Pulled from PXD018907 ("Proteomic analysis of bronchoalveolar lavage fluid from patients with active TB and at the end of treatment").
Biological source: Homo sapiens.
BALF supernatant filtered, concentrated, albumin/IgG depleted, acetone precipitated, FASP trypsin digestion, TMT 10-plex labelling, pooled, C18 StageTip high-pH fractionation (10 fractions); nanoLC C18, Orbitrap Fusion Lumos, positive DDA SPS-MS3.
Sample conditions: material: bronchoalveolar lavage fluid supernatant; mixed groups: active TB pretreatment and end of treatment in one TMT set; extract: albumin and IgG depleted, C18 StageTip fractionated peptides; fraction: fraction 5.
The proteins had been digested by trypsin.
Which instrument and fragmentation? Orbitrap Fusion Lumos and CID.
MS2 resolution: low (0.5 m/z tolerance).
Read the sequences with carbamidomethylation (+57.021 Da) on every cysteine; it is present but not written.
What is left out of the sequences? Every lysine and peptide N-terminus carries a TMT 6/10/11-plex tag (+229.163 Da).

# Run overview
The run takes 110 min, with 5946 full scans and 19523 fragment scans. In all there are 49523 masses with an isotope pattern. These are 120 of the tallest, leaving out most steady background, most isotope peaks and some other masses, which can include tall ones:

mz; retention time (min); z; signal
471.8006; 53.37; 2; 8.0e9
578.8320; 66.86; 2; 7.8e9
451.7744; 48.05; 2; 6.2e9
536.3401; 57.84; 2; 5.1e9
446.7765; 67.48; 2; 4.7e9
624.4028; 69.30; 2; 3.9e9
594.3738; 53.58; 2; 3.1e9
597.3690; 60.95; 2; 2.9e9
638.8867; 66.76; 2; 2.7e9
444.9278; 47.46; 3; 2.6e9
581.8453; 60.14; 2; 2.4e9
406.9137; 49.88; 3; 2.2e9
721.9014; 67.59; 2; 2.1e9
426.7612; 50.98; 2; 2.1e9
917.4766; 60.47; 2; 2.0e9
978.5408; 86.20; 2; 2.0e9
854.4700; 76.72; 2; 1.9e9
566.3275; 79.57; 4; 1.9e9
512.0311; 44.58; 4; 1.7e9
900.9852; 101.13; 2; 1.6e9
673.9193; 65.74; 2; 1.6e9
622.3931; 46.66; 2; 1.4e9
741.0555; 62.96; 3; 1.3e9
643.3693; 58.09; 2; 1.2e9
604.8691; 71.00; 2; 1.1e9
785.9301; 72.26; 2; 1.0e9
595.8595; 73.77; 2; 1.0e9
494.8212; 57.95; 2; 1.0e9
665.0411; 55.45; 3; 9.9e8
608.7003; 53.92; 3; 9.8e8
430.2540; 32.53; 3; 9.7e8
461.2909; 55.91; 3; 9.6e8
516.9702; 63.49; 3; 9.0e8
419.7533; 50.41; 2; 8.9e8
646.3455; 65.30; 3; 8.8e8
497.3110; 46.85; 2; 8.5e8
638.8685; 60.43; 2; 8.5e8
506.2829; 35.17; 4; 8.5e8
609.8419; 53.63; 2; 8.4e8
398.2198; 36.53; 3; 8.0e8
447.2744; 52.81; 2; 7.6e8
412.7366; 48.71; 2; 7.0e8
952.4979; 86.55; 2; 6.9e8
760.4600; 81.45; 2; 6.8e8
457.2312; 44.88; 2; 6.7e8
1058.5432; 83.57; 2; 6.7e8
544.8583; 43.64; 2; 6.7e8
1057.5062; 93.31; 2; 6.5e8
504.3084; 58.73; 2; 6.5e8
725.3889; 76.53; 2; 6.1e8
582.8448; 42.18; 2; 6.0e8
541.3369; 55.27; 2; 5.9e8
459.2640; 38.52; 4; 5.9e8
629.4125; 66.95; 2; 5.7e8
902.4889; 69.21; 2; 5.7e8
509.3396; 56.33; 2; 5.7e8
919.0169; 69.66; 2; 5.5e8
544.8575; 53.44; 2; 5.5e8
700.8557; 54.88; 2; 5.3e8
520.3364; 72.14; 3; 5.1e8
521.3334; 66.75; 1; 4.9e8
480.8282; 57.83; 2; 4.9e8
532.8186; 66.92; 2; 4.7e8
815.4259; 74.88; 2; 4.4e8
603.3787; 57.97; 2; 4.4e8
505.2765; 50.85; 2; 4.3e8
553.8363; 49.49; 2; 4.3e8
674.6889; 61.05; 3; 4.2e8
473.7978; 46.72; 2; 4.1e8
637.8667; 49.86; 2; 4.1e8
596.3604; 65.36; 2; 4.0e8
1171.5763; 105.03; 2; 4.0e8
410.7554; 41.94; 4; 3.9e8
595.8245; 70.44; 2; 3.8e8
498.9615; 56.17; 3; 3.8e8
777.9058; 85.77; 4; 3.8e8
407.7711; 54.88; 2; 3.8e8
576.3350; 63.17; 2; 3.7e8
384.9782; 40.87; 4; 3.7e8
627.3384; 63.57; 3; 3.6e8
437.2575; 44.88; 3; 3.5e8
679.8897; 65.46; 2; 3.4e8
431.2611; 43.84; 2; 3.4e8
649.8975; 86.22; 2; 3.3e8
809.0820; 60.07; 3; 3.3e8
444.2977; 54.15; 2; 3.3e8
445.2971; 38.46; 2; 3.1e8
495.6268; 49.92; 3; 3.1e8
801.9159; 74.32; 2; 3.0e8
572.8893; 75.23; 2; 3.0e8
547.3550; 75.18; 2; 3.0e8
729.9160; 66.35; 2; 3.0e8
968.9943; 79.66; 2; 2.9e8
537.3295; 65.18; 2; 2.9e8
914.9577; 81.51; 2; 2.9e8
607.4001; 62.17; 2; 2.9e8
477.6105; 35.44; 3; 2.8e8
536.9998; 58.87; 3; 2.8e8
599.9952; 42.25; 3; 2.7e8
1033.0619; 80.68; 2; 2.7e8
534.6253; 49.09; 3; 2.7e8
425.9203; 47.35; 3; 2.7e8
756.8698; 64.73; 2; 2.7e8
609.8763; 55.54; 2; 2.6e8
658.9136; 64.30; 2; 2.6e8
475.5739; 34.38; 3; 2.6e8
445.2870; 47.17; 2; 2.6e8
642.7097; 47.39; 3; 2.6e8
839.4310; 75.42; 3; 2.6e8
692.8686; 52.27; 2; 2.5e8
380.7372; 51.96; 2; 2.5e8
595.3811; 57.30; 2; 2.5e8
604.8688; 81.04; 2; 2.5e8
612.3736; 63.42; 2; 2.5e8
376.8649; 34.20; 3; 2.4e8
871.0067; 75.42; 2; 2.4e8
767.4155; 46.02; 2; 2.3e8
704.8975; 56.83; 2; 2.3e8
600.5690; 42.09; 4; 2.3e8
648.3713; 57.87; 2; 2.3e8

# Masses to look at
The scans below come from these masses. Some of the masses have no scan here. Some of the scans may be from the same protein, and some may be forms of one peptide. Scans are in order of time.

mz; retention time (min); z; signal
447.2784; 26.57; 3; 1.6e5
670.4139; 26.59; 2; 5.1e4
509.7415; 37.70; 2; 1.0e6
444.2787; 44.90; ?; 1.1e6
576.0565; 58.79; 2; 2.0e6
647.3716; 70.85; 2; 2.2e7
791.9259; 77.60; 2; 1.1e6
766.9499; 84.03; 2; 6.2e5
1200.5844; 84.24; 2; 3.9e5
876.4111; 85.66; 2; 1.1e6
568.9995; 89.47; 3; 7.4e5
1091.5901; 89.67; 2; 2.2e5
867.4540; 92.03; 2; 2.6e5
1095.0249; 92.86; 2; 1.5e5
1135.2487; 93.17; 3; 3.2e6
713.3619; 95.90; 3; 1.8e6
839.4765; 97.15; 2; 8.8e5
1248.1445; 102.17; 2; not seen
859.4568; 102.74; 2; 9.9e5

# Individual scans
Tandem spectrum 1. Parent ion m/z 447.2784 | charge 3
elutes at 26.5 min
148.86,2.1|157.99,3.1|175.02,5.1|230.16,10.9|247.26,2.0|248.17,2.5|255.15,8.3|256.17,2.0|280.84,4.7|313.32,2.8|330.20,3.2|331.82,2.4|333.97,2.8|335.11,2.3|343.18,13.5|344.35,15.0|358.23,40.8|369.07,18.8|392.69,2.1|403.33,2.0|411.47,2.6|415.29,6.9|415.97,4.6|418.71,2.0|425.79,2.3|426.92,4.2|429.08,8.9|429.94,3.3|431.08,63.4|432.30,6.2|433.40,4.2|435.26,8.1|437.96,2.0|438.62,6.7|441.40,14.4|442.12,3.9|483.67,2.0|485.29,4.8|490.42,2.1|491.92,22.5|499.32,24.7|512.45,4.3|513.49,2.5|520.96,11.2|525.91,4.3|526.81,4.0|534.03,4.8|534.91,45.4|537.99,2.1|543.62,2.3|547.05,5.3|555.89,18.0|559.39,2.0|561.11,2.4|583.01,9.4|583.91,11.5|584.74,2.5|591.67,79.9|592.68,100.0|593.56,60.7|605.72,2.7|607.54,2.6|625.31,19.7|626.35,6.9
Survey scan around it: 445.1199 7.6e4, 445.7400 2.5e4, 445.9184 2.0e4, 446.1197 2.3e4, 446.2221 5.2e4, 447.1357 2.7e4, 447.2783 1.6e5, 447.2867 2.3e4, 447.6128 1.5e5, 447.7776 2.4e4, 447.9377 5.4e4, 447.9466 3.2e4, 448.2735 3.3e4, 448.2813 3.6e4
Proposed sequence: QKPGQAPR, 98%
Peak assignments: 175.02 y1; 255.15 y2-NH3; 330.20 a1; 343.18 y3; 358.23 b1; 435.26 b4^2; 441.40 precursor-H2O^3; 491.92 y7^2; 499.32 b5^2; 534.91 b6^2; 625.31 y6; 626.35 y6+i

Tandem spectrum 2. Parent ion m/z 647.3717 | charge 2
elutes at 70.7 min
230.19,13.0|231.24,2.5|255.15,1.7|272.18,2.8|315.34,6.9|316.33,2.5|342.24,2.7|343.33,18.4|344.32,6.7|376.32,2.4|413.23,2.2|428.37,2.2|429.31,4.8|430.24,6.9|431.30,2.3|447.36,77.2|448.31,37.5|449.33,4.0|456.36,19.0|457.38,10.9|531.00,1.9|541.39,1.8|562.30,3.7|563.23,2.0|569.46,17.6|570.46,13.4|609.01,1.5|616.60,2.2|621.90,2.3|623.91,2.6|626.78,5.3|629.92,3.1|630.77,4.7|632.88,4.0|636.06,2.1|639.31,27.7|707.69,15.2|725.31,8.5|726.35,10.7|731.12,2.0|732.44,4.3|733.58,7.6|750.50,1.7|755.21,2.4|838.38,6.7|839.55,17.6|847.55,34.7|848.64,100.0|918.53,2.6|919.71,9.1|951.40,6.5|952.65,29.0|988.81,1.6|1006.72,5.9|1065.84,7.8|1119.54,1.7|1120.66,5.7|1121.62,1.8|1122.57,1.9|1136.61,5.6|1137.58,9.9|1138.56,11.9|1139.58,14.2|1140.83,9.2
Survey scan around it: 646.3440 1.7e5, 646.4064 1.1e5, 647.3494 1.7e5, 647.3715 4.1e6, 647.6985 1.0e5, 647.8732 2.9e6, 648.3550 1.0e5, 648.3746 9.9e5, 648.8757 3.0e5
Proposed sequence: LLIYDASNR, 99%
Peak assignments: 272.18 y2-NH3; 315.34 a1; 343.33 b1; 376.32 y3; 428.37 a2; 429.31 y4-H2O; 430.24 y4-NH3; 431.30 y4-NH3+i; 447.36 y4; 456.36 b2; 562.30 y5; 569.46 b3; 725.31 y6; 732.44 b4; 838.38 y7; 847.55 b5; 918.53 b6

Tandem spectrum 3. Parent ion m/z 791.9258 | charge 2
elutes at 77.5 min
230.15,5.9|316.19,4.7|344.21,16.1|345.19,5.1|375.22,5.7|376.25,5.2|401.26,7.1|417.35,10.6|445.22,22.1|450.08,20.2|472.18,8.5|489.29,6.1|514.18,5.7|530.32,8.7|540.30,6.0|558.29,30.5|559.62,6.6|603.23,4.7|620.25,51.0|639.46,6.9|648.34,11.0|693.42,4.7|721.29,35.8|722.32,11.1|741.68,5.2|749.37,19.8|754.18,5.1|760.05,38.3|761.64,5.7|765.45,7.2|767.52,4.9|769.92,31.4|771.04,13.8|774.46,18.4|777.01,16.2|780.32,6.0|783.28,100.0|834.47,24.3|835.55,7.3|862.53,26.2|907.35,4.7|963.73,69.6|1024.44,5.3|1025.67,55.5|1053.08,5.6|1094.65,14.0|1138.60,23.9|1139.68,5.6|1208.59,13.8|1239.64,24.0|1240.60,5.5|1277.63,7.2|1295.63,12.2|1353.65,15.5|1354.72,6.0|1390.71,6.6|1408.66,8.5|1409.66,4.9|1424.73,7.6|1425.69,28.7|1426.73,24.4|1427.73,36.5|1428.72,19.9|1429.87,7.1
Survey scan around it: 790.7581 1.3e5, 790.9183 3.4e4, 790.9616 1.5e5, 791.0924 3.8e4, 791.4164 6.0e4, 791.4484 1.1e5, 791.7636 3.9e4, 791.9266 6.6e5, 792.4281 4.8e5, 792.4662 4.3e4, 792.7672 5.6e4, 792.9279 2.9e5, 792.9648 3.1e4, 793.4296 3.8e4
Proposed sequence: NTLYLQ[Deamidated]MNSLR, 99%
Peak assignments: 316.19 a1; 344.21 b1; 375.22 y3; 417.35 a2; 445.22 b2; 472.18 y4-NH3; 489.29 y4; 530.32 a3; 540.30 b3-H2O; 558.29 b3; 603.23 y5-NH3; 620.25 y5; 693.42 a4; 721.29 b4; 722.32 b4+i; 749.37 y6; 783.28 precursor-H2O^2; 834.47 b5; 835.55 b5+i; 862.53 y7; 963.73 b6; 1025.67 y8; 1094.65 b7; 1138.60 y9; 1139.68 y9+i; 1208.59 b8; 1239.64 y10; 1240.60 y10+i; 1277.63 b9-H2O; 1295.63 b9; 1390.71 b10-H2O; 1408.66 b10; 1409.66 b10+i

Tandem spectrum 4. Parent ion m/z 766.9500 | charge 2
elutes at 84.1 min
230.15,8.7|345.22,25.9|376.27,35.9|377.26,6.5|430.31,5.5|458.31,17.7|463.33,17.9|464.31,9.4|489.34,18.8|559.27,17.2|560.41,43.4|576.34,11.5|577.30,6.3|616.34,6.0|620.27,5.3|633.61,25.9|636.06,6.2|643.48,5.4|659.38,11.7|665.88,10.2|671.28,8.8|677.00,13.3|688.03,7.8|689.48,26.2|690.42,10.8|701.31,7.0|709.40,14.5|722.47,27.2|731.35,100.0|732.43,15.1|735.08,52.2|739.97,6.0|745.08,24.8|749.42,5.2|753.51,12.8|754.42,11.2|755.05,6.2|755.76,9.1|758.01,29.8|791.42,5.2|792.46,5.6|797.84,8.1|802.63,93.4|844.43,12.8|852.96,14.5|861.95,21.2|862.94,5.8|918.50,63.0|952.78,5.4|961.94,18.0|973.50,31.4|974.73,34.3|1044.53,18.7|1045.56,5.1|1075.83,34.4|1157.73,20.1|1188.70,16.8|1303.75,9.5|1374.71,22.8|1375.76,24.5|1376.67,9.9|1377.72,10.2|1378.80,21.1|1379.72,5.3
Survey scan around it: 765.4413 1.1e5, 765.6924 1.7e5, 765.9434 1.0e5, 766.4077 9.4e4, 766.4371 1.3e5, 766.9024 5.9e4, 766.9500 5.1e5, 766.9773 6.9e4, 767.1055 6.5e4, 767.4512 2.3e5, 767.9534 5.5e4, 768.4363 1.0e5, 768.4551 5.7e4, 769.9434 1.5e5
Proposed sequence: DLTGDLEALK, 99%
Peak assignments: 345.22 b1; 376.27 y1; 377.26 y1+i; 430.31 a2; 458.31 b2; 489.34 y2; 559.27 b3; 560.41 y3; 616.34 b4; 689.48 y4; 690.42 y4+i; 731.35 b5; 732.43 b5+i; 758.01 precursor-H2O^2; 802.63 y5; 844.43 b6; 973.50 b7; 974.73 y7; 1044.53 b8; 1045.56 b8+i; 1075.83 y8; 1157.73 b9; 1188.70 y9

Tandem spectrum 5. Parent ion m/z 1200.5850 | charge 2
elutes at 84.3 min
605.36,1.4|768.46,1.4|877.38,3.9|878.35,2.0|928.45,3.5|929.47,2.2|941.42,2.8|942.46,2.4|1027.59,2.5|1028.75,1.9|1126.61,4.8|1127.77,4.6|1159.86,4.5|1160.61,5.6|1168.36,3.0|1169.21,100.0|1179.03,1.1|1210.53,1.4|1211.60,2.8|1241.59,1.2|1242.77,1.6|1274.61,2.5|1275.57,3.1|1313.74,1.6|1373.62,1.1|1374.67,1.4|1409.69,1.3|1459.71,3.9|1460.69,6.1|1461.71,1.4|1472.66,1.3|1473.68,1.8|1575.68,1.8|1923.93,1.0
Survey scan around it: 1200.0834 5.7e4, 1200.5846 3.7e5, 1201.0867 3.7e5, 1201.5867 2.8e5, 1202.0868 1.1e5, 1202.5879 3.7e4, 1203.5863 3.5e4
Proposed sequence: TM[Oxidation]GYQDFADVVCYTQK, 90%
Peak assignments: 605.36 y3; 768.46 y4; 928.45 y5; 929.47 y5+i; 941.42 b6; 1027.59 y6; 1028.75 y6+i; 1126.61 y7; 1274.61 b9; 1373.62 b10; 1459.71 y10; 1472.66 b11

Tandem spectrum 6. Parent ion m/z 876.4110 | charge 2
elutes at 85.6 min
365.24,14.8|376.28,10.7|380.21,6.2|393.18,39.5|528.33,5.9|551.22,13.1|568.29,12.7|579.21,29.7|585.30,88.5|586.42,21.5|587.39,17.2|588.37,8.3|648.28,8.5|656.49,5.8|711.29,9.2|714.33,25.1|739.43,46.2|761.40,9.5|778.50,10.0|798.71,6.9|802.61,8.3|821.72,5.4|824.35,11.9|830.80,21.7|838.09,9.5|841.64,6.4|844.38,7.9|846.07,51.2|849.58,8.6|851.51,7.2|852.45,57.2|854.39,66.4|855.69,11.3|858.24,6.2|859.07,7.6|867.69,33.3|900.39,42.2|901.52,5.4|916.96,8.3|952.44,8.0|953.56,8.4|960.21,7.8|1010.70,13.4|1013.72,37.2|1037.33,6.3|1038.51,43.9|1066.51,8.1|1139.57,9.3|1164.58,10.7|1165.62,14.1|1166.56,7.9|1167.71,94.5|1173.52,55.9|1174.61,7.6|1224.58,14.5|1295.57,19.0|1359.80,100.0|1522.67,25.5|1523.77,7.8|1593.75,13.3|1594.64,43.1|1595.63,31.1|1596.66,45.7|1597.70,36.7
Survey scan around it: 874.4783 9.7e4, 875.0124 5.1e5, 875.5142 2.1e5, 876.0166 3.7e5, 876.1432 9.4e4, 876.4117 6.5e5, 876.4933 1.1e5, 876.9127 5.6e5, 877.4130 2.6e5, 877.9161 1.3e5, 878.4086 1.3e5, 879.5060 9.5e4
Proposed sequence: not identified

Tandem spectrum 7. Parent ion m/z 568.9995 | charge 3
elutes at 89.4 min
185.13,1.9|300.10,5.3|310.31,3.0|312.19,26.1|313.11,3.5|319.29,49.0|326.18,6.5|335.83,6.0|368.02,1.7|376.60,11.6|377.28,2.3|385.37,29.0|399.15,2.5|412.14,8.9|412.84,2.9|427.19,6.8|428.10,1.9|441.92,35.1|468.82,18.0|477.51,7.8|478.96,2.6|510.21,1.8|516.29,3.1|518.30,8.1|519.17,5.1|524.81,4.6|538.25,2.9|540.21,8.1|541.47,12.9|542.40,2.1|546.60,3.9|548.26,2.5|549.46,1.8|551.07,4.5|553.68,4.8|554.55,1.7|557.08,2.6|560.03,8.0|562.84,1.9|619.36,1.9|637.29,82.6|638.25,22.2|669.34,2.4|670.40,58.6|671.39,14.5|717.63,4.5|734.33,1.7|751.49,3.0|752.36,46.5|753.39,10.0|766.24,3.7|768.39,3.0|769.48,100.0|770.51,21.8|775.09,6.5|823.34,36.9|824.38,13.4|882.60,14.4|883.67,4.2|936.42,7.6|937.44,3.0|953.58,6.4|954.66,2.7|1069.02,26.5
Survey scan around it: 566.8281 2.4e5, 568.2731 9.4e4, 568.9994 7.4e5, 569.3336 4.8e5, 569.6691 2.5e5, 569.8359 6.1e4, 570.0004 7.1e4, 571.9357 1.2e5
Proposed sequence: VLVEVLADPLDHR, 99%
Peak assignments: 312.19 y2; 319.29 y5^2; 376.60 y6^2; 385.37 b5^2; 412.14 y7^2; 427.19 y3; 428.10 y3+i; 441.92 b6^2; 477.51 b7^2; 518.30 y9^2; 540.21 y4; 541.47 b3; 542.40 b3+i; 637.29 y5; 638.25 y5+i; 670.40 b4; 671.39 b4+i; 751.49 b5-H2O; 752.36 y6; 753.39 y6+i; 769.48 b5; 770.51 b5+i; 823.34 y7; 824.38 y7+i; 882.60 b6; 883.67 b6+i; 936.42 y8; 937.44 y8+i; 953.58 b7; 954.66 b7+i

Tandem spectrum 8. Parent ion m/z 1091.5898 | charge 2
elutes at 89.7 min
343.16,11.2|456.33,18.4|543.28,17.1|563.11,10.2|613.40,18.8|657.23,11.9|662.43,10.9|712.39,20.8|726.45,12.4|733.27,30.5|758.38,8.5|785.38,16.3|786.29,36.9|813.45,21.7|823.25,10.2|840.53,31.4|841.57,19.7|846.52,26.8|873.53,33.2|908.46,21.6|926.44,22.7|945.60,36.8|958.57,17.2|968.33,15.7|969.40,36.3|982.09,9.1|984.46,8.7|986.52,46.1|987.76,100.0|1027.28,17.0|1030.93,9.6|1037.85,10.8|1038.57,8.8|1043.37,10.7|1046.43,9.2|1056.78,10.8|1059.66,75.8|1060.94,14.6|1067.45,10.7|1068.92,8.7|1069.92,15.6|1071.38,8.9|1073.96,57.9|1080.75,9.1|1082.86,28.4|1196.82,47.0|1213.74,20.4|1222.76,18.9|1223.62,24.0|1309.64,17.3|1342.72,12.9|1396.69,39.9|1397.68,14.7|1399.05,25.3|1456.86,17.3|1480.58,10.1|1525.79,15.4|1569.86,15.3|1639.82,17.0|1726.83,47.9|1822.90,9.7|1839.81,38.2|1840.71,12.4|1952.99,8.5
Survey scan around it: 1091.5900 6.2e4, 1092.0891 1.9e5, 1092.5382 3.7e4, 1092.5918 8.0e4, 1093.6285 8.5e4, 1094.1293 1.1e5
Proposed sequence: ILSNESLVQENLYFQR, 99%
Peak assignments: 343.16 b1; 456.33 b2; 543.28 b3; 613.40 y4; 657.23 b4; 726.45 y5; 758.38 a5; 786.29 b5; 840.53 y6; 841.57 y6+i; 873.53 b6; 958.57 a7; 969.40 y7; 986.52 b7; 1082.86 precursor-H2O^2; 1196.82 y9; 1213.74 b9; 1309.64 y10; 1342.72 b10; 1396.69 y11; 1397.68 y11+i; 1456.86 b11; 1525.79 y12; 1569.86 b12; 1639.82 y13; 1726.83 y14; 1822.90 y15-NH3; 1839.81 y15; 1840.71 y15+i

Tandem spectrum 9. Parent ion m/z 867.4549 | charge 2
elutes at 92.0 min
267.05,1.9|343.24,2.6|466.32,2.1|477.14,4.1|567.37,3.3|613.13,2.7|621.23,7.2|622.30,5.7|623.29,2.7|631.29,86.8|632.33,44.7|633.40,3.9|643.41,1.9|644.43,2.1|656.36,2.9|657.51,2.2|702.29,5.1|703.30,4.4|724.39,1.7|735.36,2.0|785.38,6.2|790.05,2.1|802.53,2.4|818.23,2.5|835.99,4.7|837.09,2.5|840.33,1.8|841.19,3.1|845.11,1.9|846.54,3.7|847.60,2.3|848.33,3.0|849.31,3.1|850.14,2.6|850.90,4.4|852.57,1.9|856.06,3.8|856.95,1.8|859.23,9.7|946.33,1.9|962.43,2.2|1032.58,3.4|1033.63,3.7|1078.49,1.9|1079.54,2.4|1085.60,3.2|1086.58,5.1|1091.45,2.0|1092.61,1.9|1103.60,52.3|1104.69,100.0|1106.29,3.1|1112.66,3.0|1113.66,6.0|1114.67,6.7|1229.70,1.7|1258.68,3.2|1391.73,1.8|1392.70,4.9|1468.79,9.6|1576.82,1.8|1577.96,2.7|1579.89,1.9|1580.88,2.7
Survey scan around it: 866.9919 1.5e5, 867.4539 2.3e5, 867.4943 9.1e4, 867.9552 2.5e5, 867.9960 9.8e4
Proposed sequence: LTLVCESAPGPITM[Oxidation], 65%
Peak assignments: 267.05 y2; 343.24 b1; 477.14 y4; 631.29 y6; 632.33 y6+i; 656.36 b4; 702.29 y7; 859.23 precursor-NH3^2; 1032.58 b7; 1085.60 b8-H2O; 1086.58 b8-NH3; 1103.60 b8

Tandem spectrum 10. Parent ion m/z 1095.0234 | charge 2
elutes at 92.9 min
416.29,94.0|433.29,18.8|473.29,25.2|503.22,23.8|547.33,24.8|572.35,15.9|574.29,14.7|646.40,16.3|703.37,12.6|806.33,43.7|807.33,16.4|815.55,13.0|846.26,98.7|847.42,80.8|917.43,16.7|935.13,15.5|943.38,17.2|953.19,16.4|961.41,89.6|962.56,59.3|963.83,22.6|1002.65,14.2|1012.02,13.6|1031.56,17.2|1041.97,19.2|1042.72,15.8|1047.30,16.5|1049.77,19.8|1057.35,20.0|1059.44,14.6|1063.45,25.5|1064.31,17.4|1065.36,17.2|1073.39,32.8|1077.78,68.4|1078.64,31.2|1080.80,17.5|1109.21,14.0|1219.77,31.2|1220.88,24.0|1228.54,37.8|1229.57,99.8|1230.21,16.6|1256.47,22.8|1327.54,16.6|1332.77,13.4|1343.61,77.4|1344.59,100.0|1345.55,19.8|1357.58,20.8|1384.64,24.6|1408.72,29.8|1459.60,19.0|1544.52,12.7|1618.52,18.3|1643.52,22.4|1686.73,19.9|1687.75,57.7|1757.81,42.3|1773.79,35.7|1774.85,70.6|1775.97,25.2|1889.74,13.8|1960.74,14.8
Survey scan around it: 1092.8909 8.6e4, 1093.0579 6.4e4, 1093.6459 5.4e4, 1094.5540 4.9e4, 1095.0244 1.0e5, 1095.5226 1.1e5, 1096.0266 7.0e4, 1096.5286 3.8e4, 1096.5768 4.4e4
Proposed sequence: ADSPMDDFFQCVNGK, 99%
Peak assignments: 416.29 b2; 433.29 y2; 503.22 b3; 547.33 y3; 572.35 a4; 646.40 y4; 703.37 a5; 806.33 y5; 807.33 y5+i; 846.26 b6; 917.43 y6-NH3; 943.38 b7-H2O; 961.41 b7; 962.56 b7+i; 1228.54 y8; 1343.61 y9; 1686.73 y12; 1773.79 y13

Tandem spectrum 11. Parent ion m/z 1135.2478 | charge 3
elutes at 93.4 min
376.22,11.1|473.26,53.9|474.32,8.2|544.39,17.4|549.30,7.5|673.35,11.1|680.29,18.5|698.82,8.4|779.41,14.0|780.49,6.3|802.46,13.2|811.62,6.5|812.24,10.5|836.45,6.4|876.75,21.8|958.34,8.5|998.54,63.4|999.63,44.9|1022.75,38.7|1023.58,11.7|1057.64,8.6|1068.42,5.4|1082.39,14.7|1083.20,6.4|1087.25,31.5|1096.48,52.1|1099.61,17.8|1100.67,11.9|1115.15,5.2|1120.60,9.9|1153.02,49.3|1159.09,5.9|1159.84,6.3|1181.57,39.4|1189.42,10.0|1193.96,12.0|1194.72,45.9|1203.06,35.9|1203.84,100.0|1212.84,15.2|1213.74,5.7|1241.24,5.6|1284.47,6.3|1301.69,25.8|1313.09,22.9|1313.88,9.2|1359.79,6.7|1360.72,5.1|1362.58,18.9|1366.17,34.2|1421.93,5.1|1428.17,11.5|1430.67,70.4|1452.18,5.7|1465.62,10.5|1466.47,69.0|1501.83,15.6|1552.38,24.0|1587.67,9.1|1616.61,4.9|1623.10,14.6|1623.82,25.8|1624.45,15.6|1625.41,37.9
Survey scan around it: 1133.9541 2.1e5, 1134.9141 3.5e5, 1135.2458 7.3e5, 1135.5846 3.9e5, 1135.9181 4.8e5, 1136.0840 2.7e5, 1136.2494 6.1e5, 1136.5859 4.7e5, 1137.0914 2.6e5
Proposed sequence: no reliable match

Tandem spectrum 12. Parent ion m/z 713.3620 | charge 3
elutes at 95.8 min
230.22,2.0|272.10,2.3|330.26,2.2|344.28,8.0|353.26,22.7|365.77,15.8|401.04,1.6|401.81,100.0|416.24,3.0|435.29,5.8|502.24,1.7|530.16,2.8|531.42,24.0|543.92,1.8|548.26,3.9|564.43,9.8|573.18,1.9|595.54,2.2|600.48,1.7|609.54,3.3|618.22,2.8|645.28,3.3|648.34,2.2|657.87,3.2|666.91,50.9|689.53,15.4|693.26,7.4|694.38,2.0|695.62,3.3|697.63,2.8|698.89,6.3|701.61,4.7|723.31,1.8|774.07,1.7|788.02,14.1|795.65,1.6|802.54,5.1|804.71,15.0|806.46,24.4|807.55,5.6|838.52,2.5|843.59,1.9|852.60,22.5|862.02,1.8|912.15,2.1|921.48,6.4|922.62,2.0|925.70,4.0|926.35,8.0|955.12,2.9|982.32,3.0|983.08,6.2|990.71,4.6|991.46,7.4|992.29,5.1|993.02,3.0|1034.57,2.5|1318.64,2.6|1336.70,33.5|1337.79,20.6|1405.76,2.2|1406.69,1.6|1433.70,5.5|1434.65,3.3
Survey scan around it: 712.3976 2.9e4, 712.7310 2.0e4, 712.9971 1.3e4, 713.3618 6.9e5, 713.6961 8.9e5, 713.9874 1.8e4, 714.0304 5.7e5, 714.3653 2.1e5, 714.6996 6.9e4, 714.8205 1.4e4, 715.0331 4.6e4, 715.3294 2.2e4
Proposed sequence: WDRN[Deamidated]GSGTLDLEEFLR, 98%
Peak assignments: 344.28 b3^2; 401.81 b4^2; 416.24 b1; 435.29 y3; 531.42 b2; 564.43 y4; 609.54 b9^2; 657.87 b10-H2O^2; 666.91 b10^2; 693.26 y5; 694.38 y5+i; 788.02 b12^2; 802.54 b4; 804.71 y14^2; 806.46 y6; 807.55 y6+i; 852.60 b13^2; 921.48 y7; 922.62 y7+i; 1034.57 y8; 1318.64 y12-H2O; 1336.70 y12; 1337.79 y12+i; 1433.70 y13-H2O; 1434.65 y13-H2O+i

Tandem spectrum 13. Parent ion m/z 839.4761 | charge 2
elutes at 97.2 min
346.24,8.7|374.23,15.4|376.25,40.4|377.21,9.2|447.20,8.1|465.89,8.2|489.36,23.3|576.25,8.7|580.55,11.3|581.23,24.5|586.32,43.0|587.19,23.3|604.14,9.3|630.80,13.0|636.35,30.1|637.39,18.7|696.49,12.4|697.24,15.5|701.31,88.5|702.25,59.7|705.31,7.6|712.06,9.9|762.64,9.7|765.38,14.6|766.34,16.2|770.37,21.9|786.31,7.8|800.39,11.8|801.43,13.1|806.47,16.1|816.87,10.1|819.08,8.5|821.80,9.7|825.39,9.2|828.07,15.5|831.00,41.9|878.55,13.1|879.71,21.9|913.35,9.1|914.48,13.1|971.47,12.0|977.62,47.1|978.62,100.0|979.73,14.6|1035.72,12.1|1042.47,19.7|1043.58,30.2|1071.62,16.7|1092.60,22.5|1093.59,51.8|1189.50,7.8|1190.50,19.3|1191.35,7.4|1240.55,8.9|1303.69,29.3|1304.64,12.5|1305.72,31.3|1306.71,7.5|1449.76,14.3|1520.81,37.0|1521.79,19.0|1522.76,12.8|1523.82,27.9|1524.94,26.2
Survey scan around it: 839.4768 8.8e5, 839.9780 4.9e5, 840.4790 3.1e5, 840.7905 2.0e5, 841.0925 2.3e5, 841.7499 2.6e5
Proposed sequence: GSPDDVLEFLK, 99%
Peak assignments: 346.24 a2; 374.23 b2; 376.25 y1; 377.21 y1+i; 489.36 y2; 586.32 b4; 636.35 y3; 696.49 y10^2; 701.31 b5; 765.38 y4; 800.39 b6; 878.55 y5; 913.35 b7; 977.62 y6; 1042.47 b8; 1092.60 y7; 1189.50 b9

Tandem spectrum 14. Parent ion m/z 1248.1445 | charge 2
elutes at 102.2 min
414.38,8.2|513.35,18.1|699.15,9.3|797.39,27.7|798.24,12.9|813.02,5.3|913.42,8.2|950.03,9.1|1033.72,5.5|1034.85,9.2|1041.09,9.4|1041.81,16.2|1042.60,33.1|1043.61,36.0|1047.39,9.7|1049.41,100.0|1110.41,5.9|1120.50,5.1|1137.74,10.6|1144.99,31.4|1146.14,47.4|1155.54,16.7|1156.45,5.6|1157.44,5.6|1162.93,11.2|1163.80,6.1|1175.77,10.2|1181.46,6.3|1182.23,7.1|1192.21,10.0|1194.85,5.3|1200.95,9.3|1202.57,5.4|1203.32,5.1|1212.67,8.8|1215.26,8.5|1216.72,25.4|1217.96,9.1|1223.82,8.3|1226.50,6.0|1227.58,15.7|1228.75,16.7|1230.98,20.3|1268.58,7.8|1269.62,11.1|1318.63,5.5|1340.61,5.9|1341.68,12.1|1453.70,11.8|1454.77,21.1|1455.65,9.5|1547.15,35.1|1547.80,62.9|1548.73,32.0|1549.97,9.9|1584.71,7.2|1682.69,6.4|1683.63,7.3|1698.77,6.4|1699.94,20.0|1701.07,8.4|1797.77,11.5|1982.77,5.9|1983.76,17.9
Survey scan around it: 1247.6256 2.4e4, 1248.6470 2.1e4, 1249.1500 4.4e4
Proposed sequence: AIVWNNDLLWEDYEEK, 99%
Peak assignments: 414.38 b2; 513.35 b3; 797.39 y4; 798.24 y4+i; 1041.81 y14^2; 1042.60 b7; 1137.74 b8-H2O; 1155.54 b8; 1156.45 b8+i; 1227.58 y7; 1268.58 b9; 1340.61 y8; 1453.70 y9; 1454.77 b10; 1455.65 b10+i; 1682.69 y11; 1683.63 y11+i; 1698.77 b12; 1982.77 y13

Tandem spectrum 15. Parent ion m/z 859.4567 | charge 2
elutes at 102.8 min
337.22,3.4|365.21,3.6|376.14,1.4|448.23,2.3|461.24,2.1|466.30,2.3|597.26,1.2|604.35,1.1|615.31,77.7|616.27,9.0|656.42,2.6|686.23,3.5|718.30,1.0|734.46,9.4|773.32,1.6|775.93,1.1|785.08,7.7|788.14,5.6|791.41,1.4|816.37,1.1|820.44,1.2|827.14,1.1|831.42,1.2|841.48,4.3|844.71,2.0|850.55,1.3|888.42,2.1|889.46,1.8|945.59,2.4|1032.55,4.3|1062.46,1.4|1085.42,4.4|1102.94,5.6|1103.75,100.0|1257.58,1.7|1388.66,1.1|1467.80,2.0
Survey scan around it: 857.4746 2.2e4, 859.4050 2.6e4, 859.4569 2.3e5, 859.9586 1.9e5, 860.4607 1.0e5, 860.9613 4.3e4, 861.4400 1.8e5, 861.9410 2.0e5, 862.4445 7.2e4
Proposed sequence: LTLVCESAPGPITM, 99%
Peak assignments: 461.24 y4; 615.31 y6; 616.27 y6+i; 656.42 b4; 686.23 y7; 734.46 b12^2; 945.59 b6; 1032.55 b7; 1103.75 b8; 1467.80 b12

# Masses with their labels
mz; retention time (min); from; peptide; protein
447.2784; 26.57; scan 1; QKPGQAPR; IGKV3D-11 (or a close relative)
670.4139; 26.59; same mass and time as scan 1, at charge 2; QKPGQAPR; IGKV3D-11 (or a close relative)
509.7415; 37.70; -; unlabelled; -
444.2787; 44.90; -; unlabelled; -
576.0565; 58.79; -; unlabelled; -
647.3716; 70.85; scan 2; LLIYDASNR; IGKV3D-11 (or a close relative)
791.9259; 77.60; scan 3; NTLYLQ[Deamidated]MNSLR; IGHV3-23 (or a close relative)
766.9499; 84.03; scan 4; DLTGDLEALK; ARHGDIB
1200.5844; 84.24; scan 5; TM[Oxidation]GYQDFADVVCYTQK; CFI
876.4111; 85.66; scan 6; unlabelled; -
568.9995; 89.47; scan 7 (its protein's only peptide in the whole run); VLVEVLADPLDHR; TREM2 (rests on one peptide)
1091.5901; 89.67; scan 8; ILSNESLVQENLYFQR; PADI2
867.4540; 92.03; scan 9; LTLVCESAPGPITM[Oxidation] (uncertain); ARHGDIB, if the peptide is right
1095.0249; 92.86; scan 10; ADSPMDDFFQCVNGK; CFI
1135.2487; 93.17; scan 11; unlabelled; -
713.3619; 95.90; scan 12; WDRN[Deamidated]GSGTLDLEEFLR; CAPS
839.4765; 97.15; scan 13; GSPDDVLEFLK; FBP1
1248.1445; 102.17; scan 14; AIVWNNDLLWEDYEEK; BIN2
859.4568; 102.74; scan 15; LTLVCESAPGPITM; ARHGDIB

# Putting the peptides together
- Scans 1 and 2: 2 peptides of Immunoglobulin kappa variable 3D-11 (IGKV3D-11, A0A0A0MRZ8). These scans cover residues 58-74 of its 115 residues. Each could also come from a close relative.
- Scans 4 and 15: 2 peptides of Rho GDP-dissociation inhibitor 2 (ARHGDIB, P52566). These scans cover residues 72-95 of its 201 residues. Scan 9 may belong here too.
- Scans 5 and 10: 2 peptides of Complement factor I (CFI, P05156). These scans cover residues 203-233 of its 583 residues.